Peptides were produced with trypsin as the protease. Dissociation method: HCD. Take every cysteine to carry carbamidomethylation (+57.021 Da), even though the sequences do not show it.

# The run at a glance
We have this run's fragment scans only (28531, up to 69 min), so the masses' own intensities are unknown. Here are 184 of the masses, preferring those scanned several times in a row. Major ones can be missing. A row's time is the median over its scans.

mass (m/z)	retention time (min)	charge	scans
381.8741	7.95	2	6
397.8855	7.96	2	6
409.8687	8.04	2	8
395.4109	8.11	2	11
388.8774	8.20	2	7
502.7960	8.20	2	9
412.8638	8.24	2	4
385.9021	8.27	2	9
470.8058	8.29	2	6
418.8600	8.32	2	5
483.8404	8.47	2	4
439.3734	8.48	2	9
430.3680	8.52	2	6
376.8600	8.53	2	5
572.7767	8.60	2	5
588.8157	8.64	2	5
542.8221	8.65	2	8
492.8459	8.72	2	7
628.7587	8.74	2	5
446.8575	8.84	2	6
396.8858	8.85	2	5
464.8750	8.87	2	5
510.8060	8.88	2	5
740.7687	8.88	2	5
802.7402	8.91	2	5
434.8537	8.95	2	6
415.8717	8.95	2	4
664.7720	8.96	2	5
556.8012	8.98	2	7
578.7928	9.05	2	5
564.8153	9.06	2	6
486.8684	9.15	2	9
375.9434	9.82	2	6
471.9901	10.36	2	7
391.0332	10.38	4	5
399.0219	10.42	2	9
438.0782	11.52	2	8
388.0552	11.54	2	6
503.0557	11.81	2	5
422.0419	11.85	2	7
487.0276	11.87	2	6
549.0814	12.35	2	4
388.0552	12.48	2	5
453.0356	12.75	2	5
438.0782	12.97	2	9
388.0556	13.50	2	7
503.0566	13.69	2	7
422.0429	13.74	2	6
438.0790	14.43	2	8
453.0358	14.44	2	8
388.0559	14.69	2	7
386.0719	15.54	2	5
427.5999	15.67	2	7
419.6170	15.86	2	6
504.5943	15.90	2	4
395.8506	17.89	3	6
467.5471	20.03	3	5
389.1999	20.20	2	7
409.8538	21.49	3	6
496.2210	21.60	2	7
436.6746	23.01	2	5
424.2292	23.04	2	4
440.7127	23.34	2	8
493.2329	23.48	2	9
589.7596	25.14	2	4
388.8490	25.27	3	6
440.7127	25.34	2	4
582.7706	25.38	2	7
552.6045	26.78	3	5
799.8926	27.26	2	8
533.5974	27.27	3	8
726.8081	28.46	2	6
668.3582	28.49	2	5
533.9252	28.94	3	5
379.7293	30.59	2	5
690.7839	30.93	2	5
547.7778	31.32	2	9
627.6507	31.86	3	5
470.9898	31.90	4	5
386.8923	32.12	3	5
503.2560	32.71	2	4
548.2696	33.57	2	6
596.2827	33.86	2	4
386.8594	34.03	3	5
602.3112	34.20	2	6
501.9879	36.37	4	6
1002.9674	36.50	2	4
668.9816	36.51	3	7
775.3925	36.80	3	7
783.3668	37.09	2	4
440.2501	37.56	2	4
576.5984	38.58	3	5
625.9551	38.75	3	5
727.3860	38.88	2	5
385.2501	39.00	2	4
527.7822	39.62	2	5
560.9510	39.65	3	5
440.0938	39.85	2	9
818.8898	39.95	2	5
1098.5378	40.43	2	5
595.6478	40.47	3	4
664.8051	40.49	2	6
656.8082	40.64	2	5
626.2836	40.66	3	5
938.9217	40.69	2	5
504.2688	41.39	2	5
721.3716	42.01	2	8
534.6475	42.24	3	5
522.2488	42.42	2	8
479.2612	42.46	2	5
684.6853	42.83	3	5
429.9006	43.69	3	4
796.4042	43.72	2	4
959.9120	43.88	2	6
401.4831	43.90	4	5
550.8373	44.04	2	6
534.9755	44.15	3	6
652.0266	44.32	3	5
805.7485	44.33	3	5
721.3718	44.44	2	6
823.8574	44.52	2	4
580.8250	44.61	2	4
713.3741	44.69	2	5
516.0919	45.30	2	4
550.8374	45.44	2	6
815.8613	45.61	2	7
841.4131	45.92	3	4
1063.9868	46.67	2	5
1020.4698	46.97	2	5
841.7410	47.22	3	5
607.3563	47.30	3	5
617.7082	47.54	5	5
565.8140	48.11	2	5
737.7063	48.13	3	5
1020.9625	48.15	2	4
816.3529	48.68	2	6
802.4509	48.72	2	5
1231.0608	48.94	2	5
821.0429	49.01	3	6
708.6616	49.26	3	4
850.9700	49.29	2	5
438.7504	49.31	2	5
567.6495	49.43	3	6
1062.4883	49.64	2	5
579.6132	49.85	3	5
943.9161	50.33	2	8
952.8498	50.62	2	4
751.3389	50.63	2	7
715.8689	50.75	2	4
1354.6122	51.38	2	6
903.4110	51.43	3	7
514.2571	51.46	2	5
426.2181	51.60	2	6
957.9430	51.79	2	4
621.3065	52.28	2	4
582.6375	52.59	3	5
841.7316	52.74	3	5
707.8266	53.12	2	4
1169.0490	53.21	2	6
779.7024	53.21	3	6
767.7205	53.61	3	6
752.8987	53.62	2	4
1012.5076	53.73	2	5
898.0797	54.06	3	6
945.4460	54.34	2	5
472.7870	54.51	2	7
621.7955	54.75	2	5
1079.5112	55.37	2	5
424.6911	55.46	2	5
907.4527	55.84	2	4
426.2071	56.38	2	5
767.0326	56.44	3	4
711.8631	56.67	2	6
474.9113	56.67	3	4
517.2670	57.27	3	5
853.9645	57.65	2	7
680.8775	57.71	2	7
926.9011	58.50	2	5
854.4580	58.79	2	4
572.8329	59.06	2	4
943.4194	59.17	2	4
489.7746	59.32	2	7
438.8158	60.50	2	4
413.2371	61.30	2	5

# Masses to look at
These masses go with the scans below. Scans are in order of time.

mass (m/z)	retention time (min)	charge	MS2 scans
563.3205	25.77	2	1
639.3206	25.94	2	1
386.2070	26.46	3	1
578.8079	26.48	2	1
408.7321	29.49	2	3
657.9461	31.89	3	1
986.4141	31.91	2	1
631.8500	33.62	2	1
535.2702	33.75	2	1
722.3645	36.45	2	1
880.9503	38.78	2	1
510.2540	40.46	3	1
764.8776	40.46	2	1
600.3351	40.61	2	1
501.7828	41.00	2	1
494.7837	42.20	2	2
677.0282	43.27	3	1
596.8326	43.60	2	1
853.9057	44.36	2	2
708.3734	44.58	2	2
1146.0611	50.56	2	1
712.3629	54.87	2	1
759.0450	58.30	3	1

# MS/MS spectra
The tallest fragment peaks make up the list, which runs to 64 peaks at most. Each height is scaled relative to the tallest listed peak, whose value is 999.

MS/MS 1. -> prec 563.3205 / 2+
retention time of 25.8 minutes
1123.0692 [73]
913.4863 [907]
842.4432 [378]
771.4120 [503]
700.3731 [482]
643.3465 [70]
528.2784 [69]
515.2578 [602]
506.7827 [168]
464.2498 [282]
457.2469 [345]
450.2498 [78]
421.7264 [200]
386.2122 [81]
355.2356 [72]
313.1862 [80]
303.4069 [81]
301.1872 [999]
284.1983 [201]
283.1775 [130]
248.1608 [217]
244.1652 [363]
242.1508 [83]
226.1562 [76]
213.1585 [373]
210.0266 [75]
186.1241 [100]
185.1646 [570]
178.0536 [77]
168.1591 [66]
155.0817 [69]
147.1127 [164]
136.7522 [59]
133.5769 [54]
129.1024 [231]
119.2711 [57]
Top hit: IVAAAGKPGGER, probability 99%
Ions assigned:
1123.0692 [73] = ?
913.4863 [907] = y10
842.4432 [378] = y9
771.4120 [503] = y8
700.3731 [482] = y7
643.3465 [70] = y6
528.2784 [69] = ?
515.2578 [602] = y5
506.7827 [168] = y11++
464.2498 [282] = ?
457.2469 [345] = y10++
450.2498 [78] = ?
421.7264 [200] = y9++
386.2122 [81] = y8++
355.2356 [72] = b4
313.1862 [80] = int. VAAA
303.4069 [81] = ?
301.1872 [999] = ?
284.1983 [201] = b3
283.1775 [130] = int. GKP
248.1608 [217] = ?
244.1652 [363] = ?
242.1508 [83] = int. VAA
226.1562 [76] = int. KP
213.1585 [373] = b2
210.0266 [75] = ?
186.1241 [100] = int. GK
185.1646 [570] = a2
178.0536 [77] = ?
168.1591 [66] = ?
155.0817 [69] = int. PG
147.1127 [164] = ?
136.7522 [59] = ?
133.5769 [54] = ?
129.1024 [231] = ?
119.2711 [57] = ?

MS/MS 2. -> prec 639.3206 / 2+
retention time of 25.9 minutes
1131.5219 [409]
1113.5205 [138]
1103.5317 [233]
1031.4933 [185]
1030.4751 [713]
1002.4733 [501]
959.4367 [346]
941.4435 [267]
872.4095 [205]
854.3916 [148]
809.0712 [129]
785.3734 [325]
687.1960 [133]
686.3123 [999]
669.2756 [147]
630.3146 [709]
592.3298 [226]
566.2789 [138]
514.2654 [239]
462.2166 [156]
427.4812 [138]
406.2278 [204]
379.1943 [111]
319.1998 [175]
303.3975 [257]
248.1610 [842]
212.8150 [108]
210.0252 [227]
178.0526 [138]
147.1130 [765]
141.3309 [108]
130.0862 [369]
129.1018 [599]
Top hit: REVEGDVSSATK, probability 99%
Ions assigned:
1131.5219 [409] = b11
1113.5205 [138] = b11-H2O
1103.5317 [233] = y11-H2O
1031.4933 [185] = ?
1030.4751 [713] = b10
1002.4733 [501] = ?
959.4367 [346] = b9
941.4435 [267] = b9-H2O
872.4095 [205] = b8
854.3916 [148] = b8-H2O
809.0712 [129] = ?
785.3734 [325] = b7
687.1960 [133] = ?
686.3123 [999] = b6
669.2756 [147] = b6-NH3
630.3146 [709] = precursor-H2O++
592.3298 [226] = y6
566.2789 [138] = ?
514.2654 [239] = b4
462.2166 [156] = ?
427.4812 [138] = ?
406.2278 [204] = y4
379.1943 [111] = ?
319.1998 [175] = y3
303.3975 [257] = ?
248.1610 [842] = y2
212.8150 [108] = ?
210.0252 [227] = ?
178.0526 [138] = ?
147.1130 [765] = y1
141.3309 [108] = ?
130.0862 [369] = y1-NH3
129.1018 [599] = y1-H2O

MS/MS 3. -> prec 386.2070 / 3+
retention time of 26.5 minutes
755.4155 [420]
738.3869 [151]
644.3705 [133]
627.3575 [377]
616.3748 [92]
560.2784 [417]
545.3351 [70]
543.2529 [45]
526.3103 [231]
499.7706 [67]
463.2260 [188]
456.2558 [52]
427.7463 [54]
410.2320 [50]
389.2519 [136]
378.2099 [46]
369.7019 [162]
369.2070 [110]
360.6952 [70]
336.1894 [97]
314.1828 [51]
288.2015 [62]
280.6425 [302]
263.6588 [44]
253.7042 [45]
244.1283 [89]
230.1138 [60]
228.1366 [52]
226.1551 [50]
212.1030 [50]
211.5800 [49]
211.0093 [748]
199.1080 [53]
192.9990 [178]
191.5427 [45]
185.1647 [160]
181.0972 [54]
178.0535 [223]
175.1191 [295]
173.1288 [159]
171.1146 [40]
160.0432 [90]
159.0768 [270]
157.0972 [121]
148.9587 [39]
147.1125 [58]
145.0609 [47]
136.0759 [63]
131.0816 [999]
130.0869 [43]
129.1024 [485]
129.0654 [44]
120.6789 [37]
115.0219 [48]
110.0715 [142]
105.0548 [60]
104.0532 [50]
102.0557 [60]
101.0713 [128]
Top hit: SASGVQTHTLR, probability 99%
Ions assigned:
755.4155 [420] = y6
738.3869 [151] = y6-NH3
644.3705 [133] = ?
627.3575 [377] = y5
616.3748 [92] = ?
560.2784 [417] = ?
545.3351 [70] = ?
543.2529 [45] = ?
526.3103 [231] = y4
499.7706 [67] = y9++
463.2260 [188] = ?
456.2558 [52] = y8++
427.7463 [54] = y7++
410.2320 [50] = ?
389.2519 [136] = y3
378.2099 [46] = y6++
369.7019 [162] = y6-NH3++
369.2070 [110] = y6-H2O++
360.6952 [70] = ?
336.1894 [97] = ?
314.1828 [51] = y5++
288.2015 [62] = y2
280.6425 [302] = ?
263.6588 [44] = y4++
253.7042 [45] = ?
244.1283 [89] = int. SGV
230.1138 [60] = int. QT
228.1366 [52] = int. VQ
226.1551 [50] = ?
212.1030 [50] = int. QT-H2O
211.5800 [49] = ?
211.0093 [748] = ?
199.1080 [53] = ?
192.9990 [178] = ?
191.5427 [45] = ?
185.1647 [160] = ?
181.0972 [54] = ?
178.0535 [223] = ?
175.1191 [295] = y1
173.1288 [159] = ?
171.1146 [40] = ?
160.0432 [90] = ?
159.0768 [270] = b2
157.0972 [121] = int. GV
148.9587 [39] = ?
147.1125 [58] = ?
145.0609 [47] = int. SG
136.0759 [63] = ?
131.0816 [999] = a2
130.0869 [43] = ?
129.1024 [485] = int. GV-CO
129.0654 [44] = ?
120.6789 [37] = ?
115.0219 [48] = ?
110.0715 [142] = imm(H)
105.0548 [60] = ?
104.0532 [50] = ?
102.0557 [60] = ?
101.0713 [128] = imm(Q)

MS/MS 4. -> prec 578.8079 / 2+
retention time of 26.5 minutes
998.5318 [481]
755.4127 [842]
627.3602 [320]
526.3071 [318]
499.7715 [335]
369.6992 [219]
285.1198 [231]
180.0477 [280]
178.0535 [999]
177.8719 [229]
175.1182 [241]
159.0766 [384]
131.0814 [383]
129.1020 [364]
The same neutral mass as scan 3, at another charge and at about the same time. The peaks in common include scan 3's b2, y1, y4, y5, y6 and y9++.
Top hit: SASGVQTHTLR, probability 99%
Ions assigned:
998.5318 [481] = y9
755.4127 [842] = y6
627.3602 [320] = y5
526.3071 [318] = y4
499.7715 [335] = y9++
369.6992 [219] = y6-NH3++
285.1198 [231] = b4-H2O
180.0477 [280] = ?
178.0535 [999] = ?
177.8719 [229] = ?
175.1182 [241] = y1
159.0766 [384] = b2
131.0814 [383] = a2
129.1020 [364] = ?

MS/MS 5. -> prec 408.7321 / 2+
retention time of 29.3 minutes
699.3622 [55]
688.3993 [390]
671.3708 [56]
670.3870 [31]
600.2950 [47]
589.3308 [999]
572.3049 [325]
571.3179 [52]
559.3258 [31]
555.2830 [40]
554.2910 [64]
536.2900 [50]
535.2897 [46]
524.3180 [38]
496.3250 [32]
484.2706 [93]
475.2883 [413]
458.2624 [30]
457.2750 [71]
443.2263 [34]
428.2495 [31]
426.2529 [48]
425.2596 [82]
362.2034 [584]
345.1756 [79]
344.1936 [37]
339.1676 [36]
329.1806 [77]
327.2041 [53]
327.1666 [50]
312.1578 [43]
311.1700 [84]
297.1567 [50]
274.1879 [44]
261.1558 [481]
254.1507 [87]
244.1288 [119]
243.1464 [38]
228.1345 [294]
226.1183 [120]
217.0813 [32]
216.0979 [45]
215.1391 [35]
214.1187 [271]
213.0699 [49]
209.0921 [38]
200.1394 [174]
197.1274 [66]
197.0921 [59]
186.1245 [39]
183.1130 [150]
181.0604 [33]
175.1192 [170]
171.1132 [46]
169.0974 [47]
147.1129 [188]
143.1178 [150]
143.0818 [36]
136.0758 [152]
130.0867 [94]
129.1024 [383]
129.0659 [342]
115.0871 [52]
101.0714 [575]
Top hit: GAVNLTNK, probability 99%
Ions assigned:
699.3622 [55] = ?
688.3993 [390] = y6
671.3708 [56] = y6-NH3
670.3870 [31] = y6-H2O
600.2950 [47] = ?
589.3308 [999] = y5
572.3049 [325] = y5-NH3
571.3179 [52] = y5-H2O
559.3258 [31] = ?
555.2830 [40] = ?
554.2910 [64] = ?
536.2900 [50] = ?
535.2897 [46] = ?
524.3180 [38] = ?
496.3250 [32] = ?
484.2706 [93] = ?
475.2883 [413] = y4
458.2624 [30] = y4-NH3
457.2750 [71] = y4-H2O
443.2263 [34] = int. NLTN
428.2495 [31] = int. VNLT
426.2529 [48] = ?
425.2596 [82] = ?
362.2034 [584] = y3
345.1756 [79] = y3-NH3
344.1936 [37] = y3-H2O
339.1676 [36] = ?
329.1806 [77] = int. NLT
327.2041 [53] = int. VNL
327.1666 [50] = ?
312.1578 [43] = ?
311.1700 [84] = int. NLT-H2O
297.1567 [50] = ?
274.1879 [44] = ?
261.1558 [481] = y2
254.1507 [87] = ?
244.1288 [119] = y2-NH3
243.1464 [38] = y2-H2O
228.1345 [294] = b3
226.1183 [120] = ?
217.0813 [32] = ?
216.0979 [45] = int. TN
215.1391 [35] = int. LT
214.1187 [271] = int. VN
213.0699 [49] = ?
209.0921 [38] = ?
200.1394 [174] = a3
197.1274 [66] = int. LT-H2O
197.0921 [59] = ?
186.1245 [39] = int. VN-CO
183.1130 [150] = ?
181.0604 [33] = ?
175.1192 [170] = ?
171.1132 [46] = int. AV
169.0974 [47] = ?
147.1129 [188] = y1
143.1178 [150] = int. AV-CO
143.0818 [36] = ?
136.0758 [152] = ?
130.0867 [94] = y1-NH3
129.1024 [383] = y1-H2O
129.0659 [342] = b2
115.0871 [52] = ?
101.0714 [575] = a2

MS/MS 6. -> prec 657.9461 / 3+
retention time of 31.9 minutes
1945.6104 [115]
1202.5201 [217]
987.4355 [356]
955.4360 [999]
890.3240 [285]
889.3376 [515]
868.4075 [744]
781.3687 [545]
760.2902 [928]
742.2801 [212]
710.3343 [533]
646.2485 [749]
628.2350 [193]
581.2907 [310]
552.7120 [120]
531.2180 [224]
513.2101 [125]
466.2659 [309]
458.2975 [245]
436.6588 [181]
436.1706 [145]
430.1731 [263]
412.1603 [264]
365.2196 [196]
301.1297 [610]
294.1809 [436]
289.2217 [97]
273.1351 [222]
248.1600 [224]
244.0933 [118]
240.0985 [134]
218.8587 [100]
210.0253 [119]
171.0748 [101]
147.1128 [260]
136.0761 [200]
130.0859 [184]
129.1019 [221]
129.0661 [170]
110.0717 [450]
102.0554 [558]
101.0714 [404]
Top hit: HYETDNEQSSAEDTAFK, probability 99%
Ions assigned:
1945.6104 [115] = ?
1202.5201 [217] = ?
987.4355 [356] = ?
955.4360 [999] = y9
890.3240 [285] = ?
889.3376 [515] = b7
868.4075 [744] = y8
781.3687 [545] = y7
760.2902 [928] = b6
742.2801 [212] = b6-H2O
710.3343 [533] = y6
646.2485 [749] = b5
628.2350 [193] = b5-H2O
581.2907 [310] = y5
552.7120 [120] = b9++
531.2180 [224] = b4
513.2101 [125] = b4-H2O
466.2659 [309] = y4
458.2975 [245] = ?
436.6588 [181] = b7-NH3++
436.1706 [145] = b7-H2O++
430.1731 [263] = b3
412.1603 [264] = b3-H2O
365.2196 [196] = y3
301.1297 [610] = b2
294.1809 [436] = y2
289.2217 [97] = ?
273.1351 [222] = a2
248.1600 [224] = ?
244.0933 [118] = int. NE
240.0985 [134] = ?
218.8587 [100] = ?
210.0253 [119] = ?
171.0748 [101] = ?
147.1128 [260] = y1
136.0761 [200] = imm(Y)
130.0859 [184] = y1-NH3
129.1019 [221] = y1-H2O
129.0661 [170] = ?
110.0717 [450] = imm(H)
102.0554 [558] = imm(E)
101.0714 [404] = imm(Q)

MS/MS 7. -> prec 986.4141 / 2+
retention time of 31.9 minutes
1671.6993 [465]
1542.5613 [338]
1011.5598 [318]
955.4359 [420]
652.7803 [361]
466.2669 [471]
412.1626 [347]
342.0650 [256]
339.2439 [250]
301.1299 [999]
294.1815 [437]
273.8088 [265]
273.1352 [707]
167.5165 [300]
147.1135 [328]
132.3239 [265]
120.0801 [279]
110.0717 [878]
The same neutral mass as scan 6, in a different charge state and at about the same time. Recurring here: scan 6's b2, y1, y2, y4 and y9.
Top hit: HYETDNEQSSAEDTAFK, probability 90%
Ions assigned:
1671.6993 [465] = y15
1542.5613 [338] = ?
1011.5598 [318] = ?
955.4359 [420] = y9
652.7803 [361] = ?
466.2669 [471] = y4
412.1626 [347] = b3-H2O
342.0650 [256] = ?
339.2439 [250] = ?
301.1299 [999] = b2
294.1815 [437] = y2
273.8088 [265] = ?
273.1352 [707] = a2
167.5165 [300] = ?
147.1135 [328] = y1
132.3239 [265] = ?
120.0801 [279] = imm(F)
110.0717 [878] = imm(H)

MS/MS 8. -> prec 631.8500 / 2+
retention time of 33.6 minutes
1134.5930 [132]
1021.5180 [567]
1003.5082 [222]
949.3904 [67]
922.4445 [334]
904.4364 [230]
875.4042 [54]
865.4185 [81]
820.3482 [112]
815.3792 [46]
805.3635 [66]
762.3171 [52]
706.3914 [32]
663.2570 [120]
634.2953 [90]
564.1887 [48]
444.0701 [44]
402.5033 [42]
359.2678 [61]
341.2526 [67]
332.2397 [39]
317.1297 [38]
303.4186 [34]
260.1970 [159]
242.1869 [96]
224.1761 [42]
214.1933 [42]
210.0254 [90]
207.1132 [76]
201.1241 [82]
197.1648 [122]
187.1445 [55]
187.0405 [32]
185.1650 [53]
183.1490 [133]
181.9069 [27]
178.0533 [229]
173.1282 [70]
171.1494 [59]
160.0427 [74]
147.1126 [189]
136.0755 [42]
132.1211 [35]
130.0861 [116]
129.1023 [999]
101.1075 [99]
Top hit: KIVGCSCVVIK, probability 99%
Ions assigned:
1134.5930 [132] = y10
1021.5180 [567] = y9
1003.5082 [222] = b9
949.3904 [67] = ?
922.4445 [334] = y8
904.4364 [230] = b8
875.4042 [54] = ?
865.4185 [81] = y7
820.3482 [112] = ?
815.3792 [46] = ?
805.3635 [66] = b7
762.3171 [52] = ?
706.3914 [32] = ?
663.2570 [120] = ?
634.2953 [90] = ?
564.1887 [48] = ?
444.0701 [44] = ?
402.5033 [42] = ?
359.2678 [61] = y3
341.2526 [67] = b3
332.2397 [39] = ?
317.1297 [38] = int. VGC
303.4186 [34] = ?
260.1970 [159] = y2
242.1869 [96] = b2
224.1761 [42] = b2-H2O
214.1933 [42] = a2
210.0254 [90] = ?
207.1132 [76] = ?
201.1241 [82] = ?
197.1648 [122] = ?
187.1445 [55] = ?
187.0405 [32] = ?
185.1650 [53] = ?
183.1490 [133] = ?
181.9069 [27] = ?
178.0533 [229] = ?
173.1282 [70] = ?
171.1494 [59] = ?
160.0427 [74] = ?
147.1126 [189] = y1
136.0755 [42] = ?
132.1211 [35] = ?
130.0861 [116] = y1-NH3
129.1023 [999] = y1-H2O
101.1075 [99] = a1

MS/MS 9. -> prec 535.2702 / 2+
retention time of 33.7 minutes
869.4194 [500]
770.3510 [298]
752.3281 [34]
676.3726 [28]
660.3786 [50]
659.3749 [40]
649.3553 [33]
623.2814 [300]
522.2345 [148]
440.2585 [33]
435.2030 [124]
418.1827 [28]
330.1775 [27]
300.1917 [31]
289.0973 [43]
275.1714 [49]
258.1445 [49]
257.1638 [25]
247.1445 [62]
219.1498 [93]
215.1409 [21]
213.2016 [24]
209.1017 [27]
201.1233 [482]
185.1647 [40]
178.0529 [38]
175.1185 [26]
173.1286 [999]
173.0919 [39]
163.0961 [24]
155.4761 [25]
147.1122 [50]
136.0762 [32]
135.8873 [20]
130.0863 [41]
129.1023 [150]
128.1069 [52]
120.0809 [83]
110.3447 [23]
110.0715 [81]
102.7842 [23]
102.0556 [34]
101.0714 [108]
Top hit: TVVFTSCQK, probability 99%
Ions assigned:
869.4194 [500] = y7
770.3510 [298] = y6
752.3281 [34] = ?
676.3726 [28] = ?
660.3786 [50] = ?
659.3749 [40] = ?
649.3553 [33] = ?
623.2814 [300] = y5
522.2345 [148] = y4
440.2585 [33] = ?
435.2030 [124] = y3
418.1827 [28] = ?
330.1775 [27] = ?
300.1917 [31] = b3
289.0973 [43] = int. CQ
275.1714 [49] = y2
258.1445 [49] = y2-NH3
257.1638 [25] = ?
247.1445 [62] = int. VF
219.1498 [93] = int. VF-CO
215.1409 [21] = ?
213.2016 [24] = ?
209.1017 [27] = ?
201.1233 [482] = b2
185.1647 [40] = ?
178.0529 [38] = ?
175.1185 [26] = ?
173.1286 [999] = a2
173.0919 [39] = ?
163.0961 [24] = ?
155.4761 [25] = ?
147.1122 [50] = y1
136.0762 [32] = ?
135.8873 [20] = ?
130.0863 [41] = y1-NH3
129.1023 [150] = y1-H2O
128.1069 [52] = ?
120.0809 [83] = imm(F)
110.3447 [23] = ?
110.0715 [81] = ?
102.7842 [23] = ?
102.0556 [34] = ?
101.0714 [108] = imm(Q)

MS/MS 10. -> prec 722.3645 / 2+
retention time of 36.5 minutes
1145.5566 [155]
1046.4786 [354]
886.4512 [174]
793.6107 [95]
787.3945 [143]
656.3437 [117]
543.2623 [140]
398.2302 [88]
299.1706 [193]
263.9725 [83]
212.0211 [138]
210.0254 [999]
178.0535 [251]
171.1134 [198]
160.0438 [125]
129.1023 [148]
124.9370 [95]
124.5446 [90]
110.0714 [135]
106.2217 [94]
Top hit: IGQVCVMIHSGSR, probability 99%
Ions assigned:
1145.5566 [155] = y10
1046.4786 [354] = y9
886.4512 [174] = y8
793.6107 [95] = ?
787.3945 [143] = y7
656.3437 [117] = y6
543.2623 [140] = y5
398.2302 [88] = ?
299.1706 [193] = b3
263.9725 [83] = ?
212.0211 [138] = ?
210.0254 [999] = ?
178.0535 [251] = ?
171.1134 [198] = b2
160.0438 [125] = ?
129.1023 [148] = ?
124.9370 [95] = ?
124.5446 [90] = ?
110.0714 [135] = imm(H)
106.2217 [94] = ?

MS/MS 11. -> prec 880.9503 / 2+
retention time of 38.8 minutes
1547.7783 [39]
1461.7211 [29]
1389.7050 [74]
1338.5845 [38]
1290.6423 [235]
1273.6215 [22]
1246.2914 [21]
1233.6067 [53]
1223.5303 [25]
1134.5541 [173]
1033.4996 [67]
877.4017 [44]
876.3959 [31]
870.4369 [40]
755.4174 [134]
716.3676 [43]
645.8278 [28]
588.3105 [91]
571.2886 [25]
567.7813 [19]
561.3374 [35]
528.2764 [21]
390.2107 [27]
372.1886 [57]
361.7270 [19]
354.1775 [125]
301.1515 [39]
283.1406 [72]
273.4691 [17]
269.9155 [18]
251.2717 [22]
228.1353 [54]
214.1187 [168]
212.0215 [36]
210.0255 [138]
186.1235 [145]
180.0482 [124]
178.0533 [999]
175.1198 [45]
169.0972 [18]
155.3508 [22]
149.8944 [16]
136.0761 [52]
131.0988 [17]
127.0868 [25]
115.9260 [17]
Top hit: NVSAVGVTYDGHTALTR, probability 99%
Ions assigned:
1547.7783 [39] = y15
1461.7211 [29] = ?
1389.7050 [74] = y13
1338.5845 [38] = ?
1290.6423 [235] = y12
1273.6215 [22] = y12-NH3
1246.2914 [21] = ?
1233.6067 [53] = y11
1223.5303 [25] = ?
1134.5541 [173] = y10
1033.4996 [67] = y9
877.4017 [44] = ?
876.3959 [31] = ?
870.4369 [40] = y8
755.4174 [134] = y7
716.3676 [43] = ?
645.8278 [28] = y12++
588.3105 [91] = ?
571.2886 [25] = ?
567.7813 [19] = y10++
561.3374 [35] = y5
528.2764 [21] = b6
390.2107 [27] = ?
372.1886 [57] = b4
361.7270 [19] = ?
354.1775 [125] = b4-H2O
301.1515 [39] = b3
283.1406 [72] = b3-H2O
273.4691 [17] = ?
269.9155 [18] = ?
251.2717 [22] = ?
228.1353 [54] = int. AVG
214.1187 [168] = b2
212.0215 [36] = ?
210.0255 [138] = ?
186.1235 [145] = a2
180.0482 [124] = ?
178.0533 [999] = ?
175.1198 [45] = y1
169.0972 [18] = ?
155.3508 [22] = ?
149.8944 [16] = ?
136.0761 [52] = imm(Y)
131.0988 [17] = ?
127.0868 [25] = ?
115.9260 [17] = ?

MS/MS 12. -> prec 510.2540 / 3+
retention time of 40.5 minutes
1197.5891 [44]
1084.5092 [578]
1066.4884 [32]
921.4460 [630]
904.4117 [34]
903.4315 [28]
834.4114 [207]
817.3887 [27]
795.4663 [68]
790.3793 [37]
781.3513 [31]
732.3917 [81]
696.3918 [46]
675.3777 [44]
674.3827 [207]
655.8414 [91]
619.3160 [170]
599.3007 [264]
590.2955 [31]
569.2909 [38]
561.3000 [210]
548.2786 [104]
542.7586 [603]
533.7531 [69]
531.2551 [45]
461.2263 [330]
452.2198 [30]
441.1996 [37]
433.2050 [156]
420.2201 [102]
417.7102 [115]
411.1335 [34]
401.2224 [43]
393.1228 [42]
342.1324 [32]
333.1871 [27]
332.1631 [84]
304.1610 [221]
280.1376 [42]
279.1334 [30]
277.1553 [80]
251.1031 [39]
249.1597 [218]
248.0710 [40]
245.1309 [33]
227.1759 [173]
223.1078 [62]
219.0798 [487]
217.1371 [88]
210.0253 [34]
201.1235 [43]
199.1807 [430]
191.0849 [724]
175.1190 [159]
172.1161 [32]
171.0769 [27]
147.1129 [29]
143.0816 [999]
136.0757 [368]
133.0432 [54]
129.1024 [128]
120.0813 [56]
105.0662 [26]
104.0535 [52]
Top hit: SMIIYSCLKEER, probability 99%
Ions assigned:
1197.5891 [44] = y9
1084.5092 [578] = y8
1066.4884 [32] = y8-H2O
921.4460 [630] = y7
904.4117 [34] = y7-NH3
903.4315 [28] = y7-H2O
834.4114 [207] = y6
817.3887 [27] = y6-NH3
795.4663 [68] = ?
790.3793 [37] = ?
781.3513 [31] = ?
732.3917 [81] = ?
696.3918 [46] = ?
675.3777 [44] = ?
674.3827 [207] = y5
655.8414 [91] = y10++
619.3160 [170] = ?
599.3007 [264] = y9++
590.2955 [31] = b5-H2O
569.2909 [38] = ?
561.3000 [210] = y4
548.2786 [104] = ?
542.7586 [603] = y8++
533.7531 [69] = y8-H2O++
531.2551 [45] = ?
461.2263 [330] = y7++
452.2198 [30] = y7-H2O++
441.1996 [37] = ?
433.2050 [156] = y3
420.2201 [102] = ?
417.7102 [115] = y6++
411.1335 [34] = int. YSC
401.2224 [43] = ?
393.1228 [42] = int. YSC-H2O
342.1324 [32] = ?
333.1871 [27] = ?
332.1631 [84] = b3
304.1610 [221] = y2
280.1376 [42] = ?
279.1334 [30] = ?
277.1553 [80] = int. IY
251.1031 [39] = int. YS
249.1597 [218] = int. IY-CO
248.0710 [40] = int. SC
245.1309 [33] = int. MI
227.1759 [173] = int. II
223.1078 [62] = int. YS-CO
219.0798 [487] = b2
217.1371 [88] = int. MI-CO
210.0253 [34] = ?
201.1235 [43] = ?
199.1807 [430] = int. II-CO
191.0849 [724] = a2
175.1190 [159] = y1
172.1161 [32] = ?
171.0769 [27] = ?
147.1129 [29] = ?
143.0816 [999] = ?
136.0757 [368] = imm(Y)
133.0432 [54] = imm(C(cam))
129.1024 [128] = ?
120.0813 [56] = ?
105.0662 [26] = ?
104.0535 [52] = imm(M)

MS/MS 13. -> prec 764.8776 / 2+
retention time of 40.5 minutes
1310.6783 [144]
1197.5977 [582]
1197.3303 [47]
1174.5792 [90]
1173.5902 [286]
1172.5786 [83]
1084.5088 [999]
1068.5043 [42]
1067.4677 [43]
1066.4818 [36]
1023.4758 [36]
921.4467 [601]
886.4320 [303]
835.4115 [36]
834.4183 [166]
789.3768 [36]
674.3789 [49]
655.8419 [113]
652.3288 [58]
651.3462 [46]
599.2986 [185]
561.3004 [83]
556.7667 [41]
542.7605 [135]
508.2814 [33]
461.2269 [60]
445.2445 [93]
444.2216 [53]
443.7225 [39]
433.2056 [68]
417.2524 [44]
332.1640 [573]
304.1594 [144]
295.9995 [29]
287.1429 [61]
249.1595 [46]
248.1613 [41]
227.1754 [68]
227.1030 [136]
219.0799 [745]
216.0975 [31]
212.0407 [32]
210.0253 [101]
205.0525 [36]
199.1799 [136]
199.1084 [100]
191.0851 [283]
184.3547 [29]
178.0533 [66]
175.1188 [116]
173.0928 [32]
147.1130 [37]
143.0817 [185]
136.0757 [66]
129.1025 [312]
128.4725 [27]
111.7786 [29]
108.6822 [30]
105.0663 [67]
The same neutral mass as scan 12, in a different charge state and at about the same time. The peaks in common include that scan's y6, y7, y7++, y8, y8++, y9, y9++ and y10++.
Top hit: SMIIYSCLKEER, probability 99%
Ions assigned:
1310.6783 [144] = y10
1197.5977 [582] = y9
1197.3303 [47] = ?
1174.5792 [90] = ?
1173.5902 [286] = ?
1172.5786 [83] = ?
1084.5088 [999] = y8
1068.5043 [42] = ?
1067.4677 [43] = ?
1066.4818 [36] = ?
1023.4758 [36] = ?
921.4467 [601] = y7
886.4320 [303] = ?
835.4115 [36] = ?
834.4183 [166] = y6
789.3768 [36] = ?
674.3789 [49] = y5
655.8419 [113] = y10++
652.3288 [58] = ?
651.3462 [46] = ?
599.2986 [185] = y9++
561.3004 [83] = y4
556.7667 [41] = ?
542.7605 [135] = y8++
508.2814 [33] = ?
461.2269 [60] = y7++
445.2445 [93] = b4
444.2216 [53] = ?
443.7225 [39] = ?
433.2056 [68] = y3
417.2524 [44] = a4
332.1640 [573] = b3
304.1594 [144] = y2
295.9995 [29] = ?
287.1429 [61] = ?
249.1595 [46] = ?
248.1613 [41] = ?
227.1754 [68] = int. II
227.1030 [136] = ?
219.0799 [745] = b2
216.0975 [31] = ?
212.0407 [32] = ?
210.0253 [101] = ?
205.0525 [36] = ?
199.1799 [136] = int. II-CO
199.1084 [100] = ?
191.0851 [283] = a2
184.3547 [29] = ?
178.0533 [66] = ?
175.1188 [116] = y1
173.0928 [32] = ?
147.1130 [37] = ?
143.0817 [185] = ?
136.0757 [66] = imm(Y)
129.1025 [312] = ?
128.4725 [27] = ?
111.7786 [29] = ?
108.6822 [30] = ?
105.0663 [67] = ?

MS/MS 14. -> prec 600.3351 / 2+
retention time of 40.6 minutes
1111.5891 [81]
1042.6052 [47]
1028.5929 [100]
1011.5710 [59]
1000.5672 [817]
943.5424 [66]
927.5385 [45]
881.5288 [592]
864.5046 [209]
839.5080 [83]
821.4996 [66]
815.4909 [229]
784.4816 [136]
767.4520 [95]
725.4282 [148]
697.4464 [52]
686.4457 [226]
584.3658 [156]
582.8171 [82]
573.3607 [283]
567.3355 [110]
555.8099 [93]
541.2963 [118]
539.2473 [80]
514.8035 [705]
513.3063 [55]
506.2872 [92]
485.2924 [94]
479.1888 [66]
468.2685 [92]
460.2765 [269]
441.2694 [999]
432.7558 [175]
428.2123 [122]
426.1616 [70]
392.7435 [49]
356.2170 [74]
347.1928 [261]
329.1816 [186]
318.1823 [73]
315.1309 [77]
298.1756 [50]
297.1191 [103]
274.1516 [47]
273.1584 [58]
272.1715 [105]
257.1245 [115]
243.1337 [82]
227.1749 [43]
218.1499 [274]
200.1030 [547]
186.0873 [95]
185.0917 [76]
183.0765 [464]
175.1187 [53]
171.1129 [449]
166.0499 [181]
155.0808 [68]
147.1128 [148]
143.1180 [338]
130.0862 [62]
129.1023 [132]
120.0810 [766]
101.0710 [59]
Top hit: AQGQELLIEAK, probability 99%
Ions assigned:
1111.5891 [81] = ?
1042.6052 [47] = ?
1028.5929 [100] = ?
1011.5710 [59] = ?
1000.5672 [817] = y9
943.5424 [66] = y8
927.5385 [45] = ?
881.5288 [592] = ?
864.5046 [209] = ?
839.5080 [83] = ?
821.4996 [66] = ?
815.4909 [229] = y7
784.4816 [136] = ?
767.4520 [95] = ?
725.4282 [148] = ?
697.4464 [52] = ?
686.4457 [226] = y6
584.3658 [156] = ?
582.8171 [82] = ?
573.3607 [283] = y5
567.3355 [110] = ?
555.8099 [93] = y10-H2O++
541.2963 [118] = ?
539.2473 [80] = ?
514.8035 [705] = ?
513.3063 [55] = ?
506.2872 [92] = ?
485.2924 [94] = ?
479.1888 [66] = ?
468.2685 [92] = ?
460.2765 [269] = y4
441.2694 [999] = ?
432.7558 [175] = ?
428.2123 [122] = int. GQEL
426.1616 [70] = ?
392.7435 [49] = ?
356.2170 [74] = int. ELL
347.1928 [261] = y3
329.1816 [186] = y3-H2O
318.1823 [73] = ?
315.1309 [77] = int. GQE
298.1756 [50] = ?
297.1191 [103] = int. GQE-H2O
274.1516 [47] = ?
273.1584 [58] = ?
272.1715 [105] = ?
257.1245 [115] = b3
243.1337 [82] = ?
227.1749 [43] = ?
218.1499 [274] = y2
200.1030 [547] = b2
186.0873 [95] = ?
185.0917 [76] = ?
183.0765 [464] = b2-NH3
175.1187 [53] = ?
171.1129 [449] = ?
166.0499 [181] = ?
155.0808 [68] = ?
147.1128 [148] = y1
143.1180 [338] = ?
130.0862 [62] = y1-NH3
129.1023 [132] = y1-H2O
120.0810 [766] = ?
101.0710 [59] = imm(Q)

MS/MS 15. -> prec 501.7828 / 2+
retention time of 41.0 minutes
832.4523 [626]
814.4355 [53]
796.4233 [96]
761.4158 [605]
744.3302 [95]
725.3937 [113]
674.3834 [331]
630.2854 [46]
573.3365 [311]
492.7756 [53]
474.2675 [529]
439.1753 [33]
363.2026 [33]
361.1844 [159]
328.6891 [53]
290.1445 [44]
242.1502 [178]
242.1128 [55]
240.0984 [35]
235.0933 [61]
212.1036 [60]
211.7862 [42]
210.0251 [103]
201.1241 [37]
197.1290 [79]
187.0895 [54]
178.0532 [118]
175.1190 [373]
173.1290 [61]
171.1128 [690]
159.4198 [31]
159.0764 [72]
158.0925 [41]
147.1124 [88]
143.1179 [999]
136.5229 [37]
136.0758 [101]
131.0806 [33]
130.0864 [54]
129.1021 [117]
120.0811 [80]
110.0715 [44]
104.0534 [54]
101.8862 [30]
Top hit: GLASTVLADR, probability 99%
Ions assigned:
832.4523 [626] = y8
814.4355 [53] = y8-H2O
796.4233 [96] = ?
761.4158 [605] = y7
744.3302 [95] = ?
725.3937 [113] = ?
674.3834 [331] = y6
630.2854 [46] = ?
573.3365 [311] = y5
492.7756 [53] = precursor-H2O++
474.2675 [529] = y4
439.1753 [33] = ?
363.2026 [33] = ?
361.1844 [159] = y3
328.6891 [53] = y6-H2O++
290.1445 [44] = y2
242.1502 [178] = b3
242.1128 [55] = ?
240.0984 [35] = ?
235.0933 [61] = ?
212.1036 [60] = ?
211.7862 [42] = ?
210.0251 [103] = ?
201.1241 [37] = int. TV
197.1290 [79] = ?
187.0895 [54] = ?
178.0532 [118] = ?
175.1190 [373] = y1
173.1290 [61] = int. TV-CO
171.1128 [690] = b2
159.4198 [31] = ?
159.0764 [72] = int. AS
158.0925 [41] = y1-NH3
147.1124 [88] = ?
143.1179 [999] = a2
136.5229 [37] = ?
136.0758 [101] = ?
131.0806 [33] = int. AS-CO
130.0864 [54] = ?
129.1021 [117] = ?
120.0811 [80] = ?
110.0715 [44] = ?
104.0534 [54] = ?
101.8862 [30] = ?

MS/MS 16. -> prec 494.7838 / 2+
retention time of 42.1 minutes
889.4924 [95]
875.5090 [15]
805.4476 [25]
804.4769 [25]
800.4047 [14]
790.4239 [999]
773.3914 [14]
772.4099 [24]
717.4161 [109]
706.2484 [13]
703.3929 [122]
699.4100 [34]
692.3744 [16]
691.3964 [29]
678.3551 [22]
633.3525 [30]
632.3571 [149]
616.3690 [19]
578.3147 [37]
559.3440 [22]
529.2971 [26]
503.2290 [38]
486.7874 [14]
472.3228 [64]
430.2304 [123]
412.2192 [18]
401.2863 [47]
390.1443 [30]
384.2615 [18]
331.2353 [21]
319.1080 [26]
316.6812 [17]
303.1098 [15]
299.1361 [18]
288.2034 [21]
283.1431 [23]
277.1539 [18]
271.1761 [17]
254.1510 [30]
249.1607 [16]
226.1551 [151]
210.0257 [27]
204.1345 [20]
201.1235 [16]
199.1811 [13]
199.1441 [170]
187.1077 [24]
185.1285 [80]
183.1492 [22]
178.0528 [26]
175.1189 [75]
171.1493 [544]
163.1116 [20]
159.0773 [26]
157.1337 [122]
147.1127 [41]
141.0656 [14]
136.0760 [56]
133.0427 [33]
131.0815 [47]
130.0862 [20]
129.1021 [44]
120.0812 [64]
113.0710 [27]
Top hit: VVSACALLR, probability 99%
Ions assigned:
889.4924 [95] = y8
875.5090 [15] = ?
805.4476 [25] = ?
804.4769 [25] = ?
800.4047 [14] = ?
790.4239 [999] = y7
773.3914 [14] = y7-NH3
772.4099 [24] = y7-H2O
717.4161 [109] = ?
706.2484 [13] = ?
703.3929 [122] = y6
699.4100 [34] = ?
692.3744 [16] = ?
691.3964 [29] = ?
678.3551 [22] = ?
633.3525 [30] = ?
632.3571 [149] = y5
616.3690 [19] = ?
578.3147 [37] = ?
559.3440 [22] = ?
529.2971 [26] = ?
503.2290 [38] = ?
486.7874 [14] = ?
472.3228 [64] = y4
430.2304 [123] = ?
412.2192 [18] = ?
401.2863 [47] = y3
390.1443 [30] = int. SACA
384.2615 [18] = y3-NH3
331.2353 [21] = ?
319.1080 [26] = int. SAC
316.6812 [17] = y5++
303.1098 [15] = int. ACA
299.1361 [18] = ?
288.2034 [21] = y2
283.1431 [23] = ?
277.1539 [18] = ?
271.1761 [17] = y2-NH3
254.1510 [30] = ?
249.1607 [16] = ?
226.1551 [151] = ?
210.0257 [27] = ?
204.1345 [20] = ?
201.1235 [16] = ?
199.1811 [13] = ?
199.1441 [170] = b2
187.1077 [24] = int. VS
185.1285 [80] = int. AL
183.1492 [22] = ?
178.0528 [26] = ?
175.1189 [75] = y1
171.1493 [544] = a2
163.1116 [20] = ?
159.0773 [26] = int. SA
157.1337 [122] = int. AL-CO
147.1127 [41] = ?
141.0656 [14] = int. SA-H2O
136.0760 [56] = ?
133.0427 [33] = imm(C(cam))
131.0815 [47] = int. SA-CO
130.0862 [20] = ?
129.1021 [44] = ?
120.0812 [64] = ?
113.0710 [27] = ?

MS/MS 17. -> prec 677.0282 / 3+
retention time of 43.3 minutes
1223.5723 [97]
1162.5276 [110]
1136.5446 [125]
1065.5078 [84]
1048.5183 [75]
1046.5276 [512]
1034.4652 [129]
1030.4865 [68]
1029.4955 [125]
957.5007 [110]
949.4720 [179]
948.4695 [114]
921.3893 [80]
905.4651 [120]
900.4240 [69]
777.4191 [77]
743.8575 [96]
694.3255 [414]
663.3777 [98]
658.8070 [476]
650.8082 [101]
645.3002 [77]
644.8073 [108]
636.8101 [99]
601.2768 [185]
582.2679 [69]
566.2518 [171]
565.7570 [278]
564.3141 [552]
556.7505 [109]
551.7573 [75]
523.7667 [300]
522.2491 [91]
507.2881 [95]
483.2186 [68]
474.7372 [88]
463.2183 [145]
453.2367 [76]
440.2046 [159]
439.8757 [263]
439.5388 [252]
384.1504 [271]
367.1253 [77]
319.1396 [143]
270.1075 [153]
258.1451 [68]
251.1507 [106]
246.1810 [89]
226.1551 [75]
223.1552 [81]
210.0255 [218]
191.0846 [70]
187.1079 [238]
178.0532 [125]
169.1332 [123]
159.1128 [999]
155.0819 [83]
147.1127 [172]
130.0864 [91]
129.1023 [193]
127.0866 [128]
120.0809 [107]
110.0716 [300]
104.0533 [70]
Top hit: unknown

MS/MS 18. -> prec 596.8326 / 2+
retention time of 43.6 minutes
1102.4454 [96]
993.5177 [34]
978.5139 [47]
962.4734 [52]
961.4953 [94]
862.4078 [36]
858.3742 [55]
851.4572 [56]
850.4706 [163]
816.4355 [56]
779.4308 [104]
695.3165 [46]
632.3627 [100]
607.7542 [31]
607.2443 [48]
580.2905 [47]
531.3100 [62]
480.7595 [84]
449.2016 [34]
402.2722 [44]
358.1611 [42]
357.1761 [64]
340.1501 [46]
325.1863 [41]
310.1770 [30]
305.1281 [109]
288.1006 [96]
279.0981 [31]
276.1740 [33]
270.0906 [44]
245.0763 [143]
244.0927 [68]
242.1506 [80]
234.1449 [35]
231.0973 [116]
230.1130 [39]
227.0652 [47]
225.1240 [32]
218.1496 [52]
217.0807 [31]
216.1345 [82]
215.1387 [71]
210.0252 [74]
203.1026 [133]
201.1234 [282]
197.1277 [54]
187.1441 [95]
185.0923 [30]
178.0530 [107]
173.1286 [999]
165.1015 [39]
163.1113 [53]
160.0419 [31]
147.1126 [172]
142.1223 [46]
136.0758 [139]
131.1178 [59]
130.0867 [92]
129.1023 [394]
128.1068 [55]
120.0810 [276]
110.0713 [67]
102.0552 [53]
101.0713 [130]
Top hit: LTQAFTEALAK, probability 99%
Ions assigned:
1102.4454 [96] = ?
993.5177 [34] = ?
978.5139 [47] = y9
962.4734 [52] = ?
961.4953 [94] = y9-NH3
862.4078 [36] = ?
858.3742 [55] = ?
851.4572 [56] = ?
850.4706 [163] = y8
816.4355 [56] = ?
779.4308 [104] = y7
695.3165 [46] = ?
632.3627 [100] = y6
607.7542 [31] = ?
607.2443 [48] = ?
580.2905 [47] = ?
531.3100 [62] = y5
480.7595 [84] = y9-H2O++
449.2016 [34] = int. AFTE
402.2722 [44] = y4
358.1611 [42] = ?
357.1761 [64] = ?
340.1501 [46] = ?
325.1863 [41] = b3-H2O
310.1770 [30] = ?
305.1281 [109] = ?
288.1006 [96] = ?
279.0981 [31] = ?
276.1740 [33] = ?
270.0906 [44] = ?
245.0763 [143] = ?
244.0927 [68] = ?
242.1506 [80] = ?
234.1449 [35] = ?
231.0973 [116] = ?
230.1130 [39] = ?
227.0652 [47] = ?
225.1240 [32] = ?
218.1496 [52] = y2
217.0807 [31] = ?
216.1345 [82] = ?
215.1387 [71] = b2
210.0252 [74] = ?
203.1026 [133] = ?
201.1234 [282] = y2-NH3
197.1277 [54] = b2-H2O
187.1441 [95] = a2
185.0923 [30] = ?
178.0530 [107] = ?
173.1286 [999] = ?
165.1015 [39] = ?
163.1113 [53] = ?
160.0419 [31] = ?
147.1126 [172] = y1
142.1223 [46] = ?
136.0758 [139] = ?
131.1178 [59] = ?
130.0867 [92] = y1-NH3
129.1023 [394] = y1-H2O
128.1068 [55] = ?
120.0810 [276] = imm(F)
110.0713 [67] = ?
102.0552 [53] = imm(E)
101.0713 [130] = imm(Q)

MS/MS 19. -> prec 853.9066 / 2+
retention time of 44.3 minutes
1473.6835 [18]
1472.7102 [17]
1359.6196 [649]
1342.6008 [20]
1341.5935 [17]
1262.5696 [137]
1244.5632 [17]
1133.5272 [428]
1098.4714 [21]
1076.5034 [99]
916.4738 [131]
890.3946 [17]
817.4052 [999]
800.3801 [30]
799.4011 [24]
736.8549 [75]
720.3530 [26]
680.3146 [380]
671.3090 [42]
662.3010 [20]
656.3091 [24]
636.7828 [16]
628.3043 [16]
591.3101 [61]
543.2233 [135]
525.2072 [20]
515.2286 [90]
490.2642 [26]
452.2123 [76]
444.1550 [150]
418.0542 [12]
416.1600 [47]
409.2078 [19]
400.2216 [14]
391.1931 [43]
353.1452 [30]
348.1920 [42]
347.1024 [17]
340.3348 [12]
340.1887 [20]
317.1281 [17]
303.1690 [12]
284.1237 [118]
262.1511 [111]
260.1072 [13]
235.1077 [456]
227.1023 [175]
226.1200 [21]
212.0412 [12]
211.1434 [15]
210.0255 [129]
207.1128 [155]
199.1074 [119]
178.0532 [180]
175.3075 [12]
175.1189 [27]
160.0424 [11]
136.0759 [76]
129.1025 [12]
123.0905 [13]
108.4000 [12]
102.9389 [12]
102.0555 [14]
Top hit: YALPEGCVPETVESR, probability 99%
Ions assigned:
1473.6835 [18] = ?
1472.7102 [17] = y13
1359.6196 [649] = y12
1342.6008 [20] = y12-NH3
1341.5935 [17] = ?
1262.5696 [137] = y11
1244.5632 [17] = y11-H2O
1133.5272 [428] = y10
1098.4714 [21] = ?
1076.5034 [99] = y9
916.4738 [131] = y8
890.3946 [17] = ?
817.4052 [999] = y7
800.3801 [30] = y7-NH3
799.4011 [24] = y7-H2O
736.8549 [75] = y13++
720.3530 [26] = y6
680.3146 [380] = y12++
671.3090 [42] = y12-H2O++
662.3010 [20] = ?
656.3091 [24] = ?
636.7828 [16] = ?
628.3043 [16] = ?
591.3101 [61] = y5
543.2233 [135] = int. PEGCV
525.2072 [20] = ?
515.2286 [90] = ?
490.2642 [26] = y4
452.2123 [76] = ?
444.1550 [150] = int. PEGC
418.0542 [12] = ?
416.1600 [47] = ?
409.2078 [19] = y7++
400.2216 [14] = ?
391.1931 [43] = y3
353.1452 [30] = ?
348.1920 [42] = b3
347.1024 [17] = int. EGC
340.3348 [12] = ?
340.1887 [20] = int. LPE
317.1281 [17] = int. GCV
303.1690 [12] = ?
284.1237 [118] = int. PEG
262.1511 [111] = y2
260.1072 [13] = int. CV
235.1077 [456] = b2
227.1023 [175] = int. PE
226.1200 [21] = ?
212.0412 [12] = ?
211.1434 [15] = int. LP
210.0255 [129] = ?
207.1128 [155] = a2
199.1074 [119] = int. PE-CO
178.0532 [180] = ?
175.3075 [12] = ?
175.1189 [27] = y1
160.0424 [11] = ?
136.0759 [76] = imm(Y)
129.1025 [12] = ?
123.0905 [13] = ?
108.4000 [12] = ?
102.9389 [12] = ?
102.0555 [14] = imm(E)

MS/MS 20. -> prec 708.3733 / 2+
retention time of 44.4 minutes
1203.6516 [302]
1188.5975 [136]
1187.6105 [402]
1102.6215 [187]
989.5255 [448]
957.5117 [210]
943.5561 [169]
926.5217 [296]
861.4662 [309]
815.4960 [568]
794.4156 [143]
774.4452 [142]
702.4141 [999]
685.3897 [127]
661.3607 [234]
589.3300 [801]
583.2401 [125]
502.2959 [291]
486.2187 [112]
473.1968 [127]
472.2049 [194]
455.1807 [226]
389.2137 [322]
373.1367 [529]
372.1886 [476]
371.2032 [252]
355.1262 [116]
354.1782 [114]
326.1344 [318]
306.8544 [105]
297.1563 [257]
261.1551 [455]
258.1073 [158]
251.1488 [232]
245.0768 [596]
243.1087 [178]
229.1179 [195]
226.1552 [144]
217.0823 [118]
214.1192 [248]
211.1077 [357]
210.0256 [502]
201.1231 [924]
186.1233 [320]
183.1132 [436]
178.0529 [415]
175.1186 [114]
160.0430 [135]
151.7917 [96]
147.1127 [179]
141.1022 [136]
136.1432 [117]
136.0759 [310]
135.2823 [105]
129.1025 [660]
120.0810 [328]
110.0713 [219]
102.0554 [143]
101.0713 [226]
Top hit: EVDEQILSIQNK, probability 99%
Ions assigned:
1203.6516 [302] = ?
1188.5975 [136] = ?
1187.6105 [402] = ?
1102.6215 [187] = ?
989.5255 [448] = ?
957.5117 [210] = ?
943.5561 [169] = y8
926.5217 [296] = y8-NH3
861.4662 [309] = ?
815.4960 [568] = y7
794.4156 [143] = ?
774.4452 [142] = ?
702.4141 [999] = y6
685.3897 [127] = y6-NH3
661.3607 [234] = ?
589.3300 [801] = y5
583.2401 [125] = b5-H2O
502.2959 [291] = y4
486.2187 [112] = int. DEQI
473.1968 [127] = ?
472.2049 [194] = int. VDEQ
455.1807 [226] = b4-H2O
389.2137 [322] = y3
373.1367 [529] = int. DEQ
372.1886 [476] = y3-NH3
371.2032 [252] = y3-H2O
355.1262 [116] = int. DEQ-H2O
354.1782 [114] = ?
326.1344 [318] = b3-H2O
306.8544 [105] = ?
297.1563 [257] = ?
261.1551 [455] = y2
258.1073 [158] = int. EQ
251.1488 [232] = ?
245.0768 [596] = int. DE
243.1087 [178] = int. QN
229.1179 [195] = b2
226.1552 [144] = ?
217.0823 [118] = int. DE-CO
214.1192 [248] = ?
211.1077 [357] = b2-H2O
210.0256 [502] = ?
201.1231 [924] = a2
186.1233 [320] = ?
183.1132 [436] = ?
178.0529 [415] = ?
175.1186 [114] = ?
160.0430 [135] = ?
151.7917 [96] = ?
147.1127 [179] = y1
141.1022 [136] = ?
136.1432 [117] = ?
136.0759 [310] = ?
135.2823 [105] = ?
129.1025 [660] = y1-H2O
120.0810 [328] = ?
110.0713 [219] = ?
102.0554 [143] = a1
101.0713 [226] = imm(Q)

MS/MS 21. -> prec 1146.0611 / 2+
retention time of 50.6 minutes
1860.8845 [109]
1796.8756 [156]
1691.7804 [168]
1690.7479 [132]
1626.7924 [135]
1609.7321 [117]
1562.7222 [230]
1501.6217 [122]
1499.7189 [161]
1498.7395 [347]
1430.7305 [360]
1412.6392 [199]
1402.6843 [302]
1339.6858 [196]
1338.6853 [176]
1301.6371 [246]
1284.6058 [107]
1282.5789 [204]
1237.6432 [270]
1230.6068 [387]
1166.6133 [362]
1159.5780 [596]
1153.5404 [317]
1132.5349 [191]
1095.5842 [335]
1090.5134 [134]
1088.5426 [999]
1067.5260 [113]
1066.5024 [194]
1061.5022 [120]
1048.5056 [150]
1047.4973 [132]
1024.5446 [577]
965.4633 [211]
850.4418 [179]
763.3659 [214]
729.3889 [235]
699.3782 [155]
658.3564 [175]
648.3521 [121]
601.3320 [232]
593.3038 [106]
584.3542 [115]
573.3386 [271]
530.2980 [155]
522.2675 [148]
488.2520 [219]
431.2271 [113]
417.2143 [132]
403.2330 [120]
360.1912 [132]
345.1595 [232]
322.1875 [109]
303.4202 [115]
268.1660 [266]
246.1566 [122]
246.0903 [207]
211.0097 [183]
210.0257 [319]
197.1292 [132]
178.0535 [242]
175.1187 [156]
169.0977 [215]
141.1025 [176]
Top hit: APVYGLQCTAAAPLDDM[Oxidation]AALAR, probability 99%
Ions assigned:
1860.8845 [109] = y18
1796.8756 [156] = ?
1691.7804 [168] = ?
1690.7479 [132] = ?
1626.7924 [135] = y16-CH4SO
1609.7321 [117] = ?
1562.7222 [230] = y15
1501.6217 [122] = ?
1499.7189 [161] = ?
1498.7395 [347] = ?
1430.7305 [360] = ?
1412.6392 [199] = ?
1402.6843 [302] = y14
1339.6858 [196] = ?
1338.6853 [176] = ?
1301.6371 [246] = y13
1284.6058 [107] = y13-NH3
1282.5789 [204] = ?
1237.6432 [270] = y13-CH4SO
1230.6068 [387] = y12
1166.6133 [362] = y12-CH4SO
1159.5780 [596] = y11
1153.5404 [317] = ?
1132.5349 [191] = b11
1095.5842 [335] = ?
1090.5134 [134] = ?
1088.5426 [999] = y10
1067.5260 [113] = ?
1066.5024 [194] = ?
1061.5022 [120] = b10
1048.5056 [150] = ?
1047.4973 [132] = ?
1024.5446 [577] = y10-CH4SO
965.4633 [211] = ?
850.4418 [179] = ?
763.3659 [214] = y7
729.3889 [235] = b7
699.3782 [155] = y7-CH4SO
658.3564 [175] = int. PVYGLQ
648.3521 [121] = y6
601.3320 [232] = b6
593.3038 [106] = ?
584.3542 [115] = ?
573.3386 [271] = a6
530.2980 [155] = int. PVYGL
522.2675 [148] = ?
488.2520 [219] = b5
431.2271 [113] = b4
417.2143 [132] = int. PVYG
403.2330 [120] = a4
360.1912 [132] = int. PVY
345.1595 [232] = ?
322.1875 [109] = ?
303.4202 [115] = ?
268.1660 [266] = b3
246.1566 [122] = y2
246.0903 [207] = ?
211.0097 [183] = ?
210.0257 [319] = ?
197.1292 [132] = ?
178.0535 [242] = ?
175.1187 [156] = y1
169.0977 [215] = b2
141.1025 [176] = a2

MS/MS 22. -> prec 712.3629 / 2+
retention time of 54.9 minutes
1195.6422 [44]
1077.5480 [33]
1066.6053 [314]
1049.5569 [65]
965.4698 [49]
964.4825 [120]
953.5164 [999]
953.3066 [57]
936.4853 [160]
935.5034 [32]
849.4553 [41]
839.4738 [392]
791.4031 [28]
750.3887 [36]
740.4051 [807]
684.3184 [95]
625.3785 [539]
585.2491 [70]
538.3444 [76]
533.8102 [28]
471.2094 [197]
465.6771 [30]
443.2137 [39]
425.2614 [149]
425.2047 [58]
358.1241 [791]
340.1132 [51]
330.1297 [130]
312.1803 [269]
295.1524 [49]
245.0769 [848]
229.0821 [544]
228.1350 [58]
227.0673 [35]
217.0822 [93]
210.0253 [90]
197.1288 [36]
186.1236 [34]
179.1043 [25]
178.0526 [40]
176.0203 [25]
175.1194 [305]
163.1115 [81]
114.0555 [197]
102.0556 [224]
Top hit: [Acetyl]-ADELNVDSLIHR, probability 99%
Ions assigned:
1195.6422 [44] = y10
1077.5480 [33] = ?
1066.6053 [314] = y9
1049.5569 [65] = ?
965.4698 [49] = ?
964.4825 [120] = ?
953.5164 [999] = y8
953.3066 [57] = ?
936.4853 [160] = y8-NH3
935.5034 [32] = y8-H2O
849.4553 [41] = ?
839.4738 [392] = y7
791.4031 [28] = ?
750.3887 [36] = ?
740.4051 [807] = y6
684.3184 [95] = b6
625.3785 [539] = y5
585.2491 [70] = b5
538.3444 [76] = y4
533.8102 [28] = y9++
471.2094 [197] = b4
465.6771 [30] = ?
443.2137 [39] = a4
425.2614 [149] = y3
425.2047 [58] = ?
358.1241 [791] = b3
340.1132 [51] = b3-H2O
330.1297 [130] = a3
312.1803 [269] = y2
295.1524 [49] = y2-NH3
245.0769 [848] = int. DE
229.0821 [544] = b2
228.1350 [58] = int. LN
227.0673 [35] = int. DE-H2O
217.0822 [93] = int. DE-CO
210.0253 [90] = ?
197.1288 [36] = ?
186.1236 [34] = ?
179.1043 [25] = ?
178.0526 [40] = ?
176.0203 [25] = ?
175.1194 [305] = y1
163.1115 [81] = ?
114.0555 [197] = b1
102.0556 [224] = imm(E)

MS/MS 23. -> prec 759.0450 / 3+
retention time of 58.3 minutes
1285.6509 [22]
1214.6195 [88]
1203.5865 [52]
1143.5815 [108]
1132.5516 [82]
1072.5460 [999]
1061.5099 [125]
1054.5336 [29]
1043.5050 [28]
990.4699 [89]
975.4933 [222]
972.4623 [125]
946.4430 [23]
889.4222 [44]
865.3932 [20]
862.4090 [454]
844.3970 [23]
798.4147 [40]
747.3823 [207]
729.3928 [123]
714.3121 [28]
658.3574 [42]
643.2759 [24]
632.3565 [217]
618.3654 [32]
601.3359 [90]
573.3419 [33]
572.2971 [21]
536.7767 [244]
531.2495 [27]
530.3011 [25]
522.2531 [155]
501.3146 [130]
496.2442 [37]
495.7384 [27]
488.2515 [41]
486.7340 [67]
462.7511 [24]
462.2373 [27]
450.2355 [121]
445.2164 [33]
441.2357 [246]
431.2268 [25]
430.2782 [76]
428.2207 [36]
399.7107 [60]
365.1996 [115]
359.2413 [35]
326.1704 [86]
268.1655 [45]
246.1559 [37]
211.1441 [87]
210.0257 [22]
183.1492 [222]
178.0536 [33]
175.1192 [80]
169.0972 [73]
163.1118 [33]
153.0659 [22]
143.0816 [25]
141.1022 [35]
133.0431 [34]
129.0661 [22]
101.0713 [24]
Relative to scan 21, this peptide measures about 15.99 Da lighter. Shared peaks include that scan's b4, b5, b6, b7, b10, b11, y1 and y2. Moved by the same mass: that scan's y6 to 632.3565, y7 to 747.3823, y10 to 1072.5460, y11 to 1143.5815, y12 to 1214.6195.
Top hit: APVYGLQCTAAAPLDDMAALAR, probability 98%
Ions assigned:
1285.6509 [22] = y13
1214.6195 [88] = y12
1203.5865 [52] = b12
1143.5815 [108] = y11
1132.5516 [82] = b11
1072.5460 [999] = y10
1061.5099 [125] = b10
1054.5336 [29] = y10-H2O
1043.5050 [28] = b10-H2O
990.4699 [89] = b9
975.4933 [222] = y9
972.4623 [125] = b9-H2O
946.4430 [23] = ?
889.4222 [44] = b8
865.3932 [20] = ?
862.4090 [454] = y8
844.3970 [23] = y8-H2O
798.4147 [40] = ?
747.3823 [207] = y7
729.3928 [123] = b7
714.3121 [28] = ?
658.3574 [42] = int. PVYGLQ
643.2759 [24] = int. PLDDMA
632.3565 [217] = y6
618.3654 [32] = ?
601.3359 [90] = b6
573.3419 [33] = a6
572.2971 [21] = y11++
536.7767 [244] = y10++
531.2495 [27] = ?
530.3011 [25] = int. PVYGL
522.2531 [155] = ?
501.3146 [130] = y5
496.2442 [37] = ?
495.7384 [27] = ?
488.2515 [41] = b5
486.7340 [67] = ?
462.7511 [24] = ?
462.2373 [27] = int. YGLQ
450.2355 [121] = ?
445.2164 [33] = ?
441.2357 [246] = ?
431.2268 [25] = b4
430.2782 [76] = y4
428.2207 [36] = ?
399.7107 [60] = ?
365.1996 [115] = ?
359.2413 [35] = y3
326.1704 [86] = int. PLD
268.1655 [45] = b3
246.1559 [37] = y2
211.1441 [87] = int. PL
210.0257 [22] = ?
183.1492 [222] = int. PL-CO
178.0536 [33] = ?
175.1192 [80] = y1
169.0972 [73] = b2
163.1118 [33] = ?
153.0659 [22] = ?
143.0816 [25] = int. AA
141.1022 [35] = a2
133.0431 [34] = imm(C(cam))
129.0661 [22] = ?
101.0713 [24] = imm(Q)

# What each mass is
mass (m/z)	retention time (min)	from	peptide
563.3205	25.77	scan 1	IVAAAGKPGGER
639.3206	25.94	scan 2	REVEGDVSSATK
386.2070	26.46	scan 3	SASGVQTHTLR
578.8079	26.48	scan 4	SASGVQTHTLR
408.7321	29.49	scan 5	GAVNLTNK
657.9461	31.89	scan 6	HYETDNEQSSAEDTAFK
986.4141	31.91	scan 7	HYETDNEQSSAEDTAFK
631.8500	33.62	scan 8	KIVGCSCVVIK
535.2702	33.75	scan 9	TVVFTSCQK
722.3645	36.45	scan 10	IGQVCVMIHSGSR
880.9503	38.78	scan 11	NVSAVGVTYDGHTALTR
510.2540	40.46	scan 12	SMIIYSCLKEER
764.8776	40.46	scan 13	SMIIYSCLKEER
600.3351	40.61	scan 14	AQGQELLIEAK
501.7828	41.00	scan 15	GLASTVLADR
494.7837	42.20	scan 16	VVSACALLR
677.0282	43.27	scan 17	not assigned
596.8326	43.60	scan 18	LTQAFTEALAK
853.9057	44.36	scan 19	YALPEGCVPETVESR
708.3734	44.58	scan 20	EVDEQILSIQNK
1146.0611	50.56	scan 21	APVYGLQCTAAAPLDDM[Oxidation]AALAR
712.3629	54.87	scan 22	[Acetyl]-ADELNVDSLIHR
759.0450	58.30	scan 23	APVYGLQCTAAAPLDDMAALAR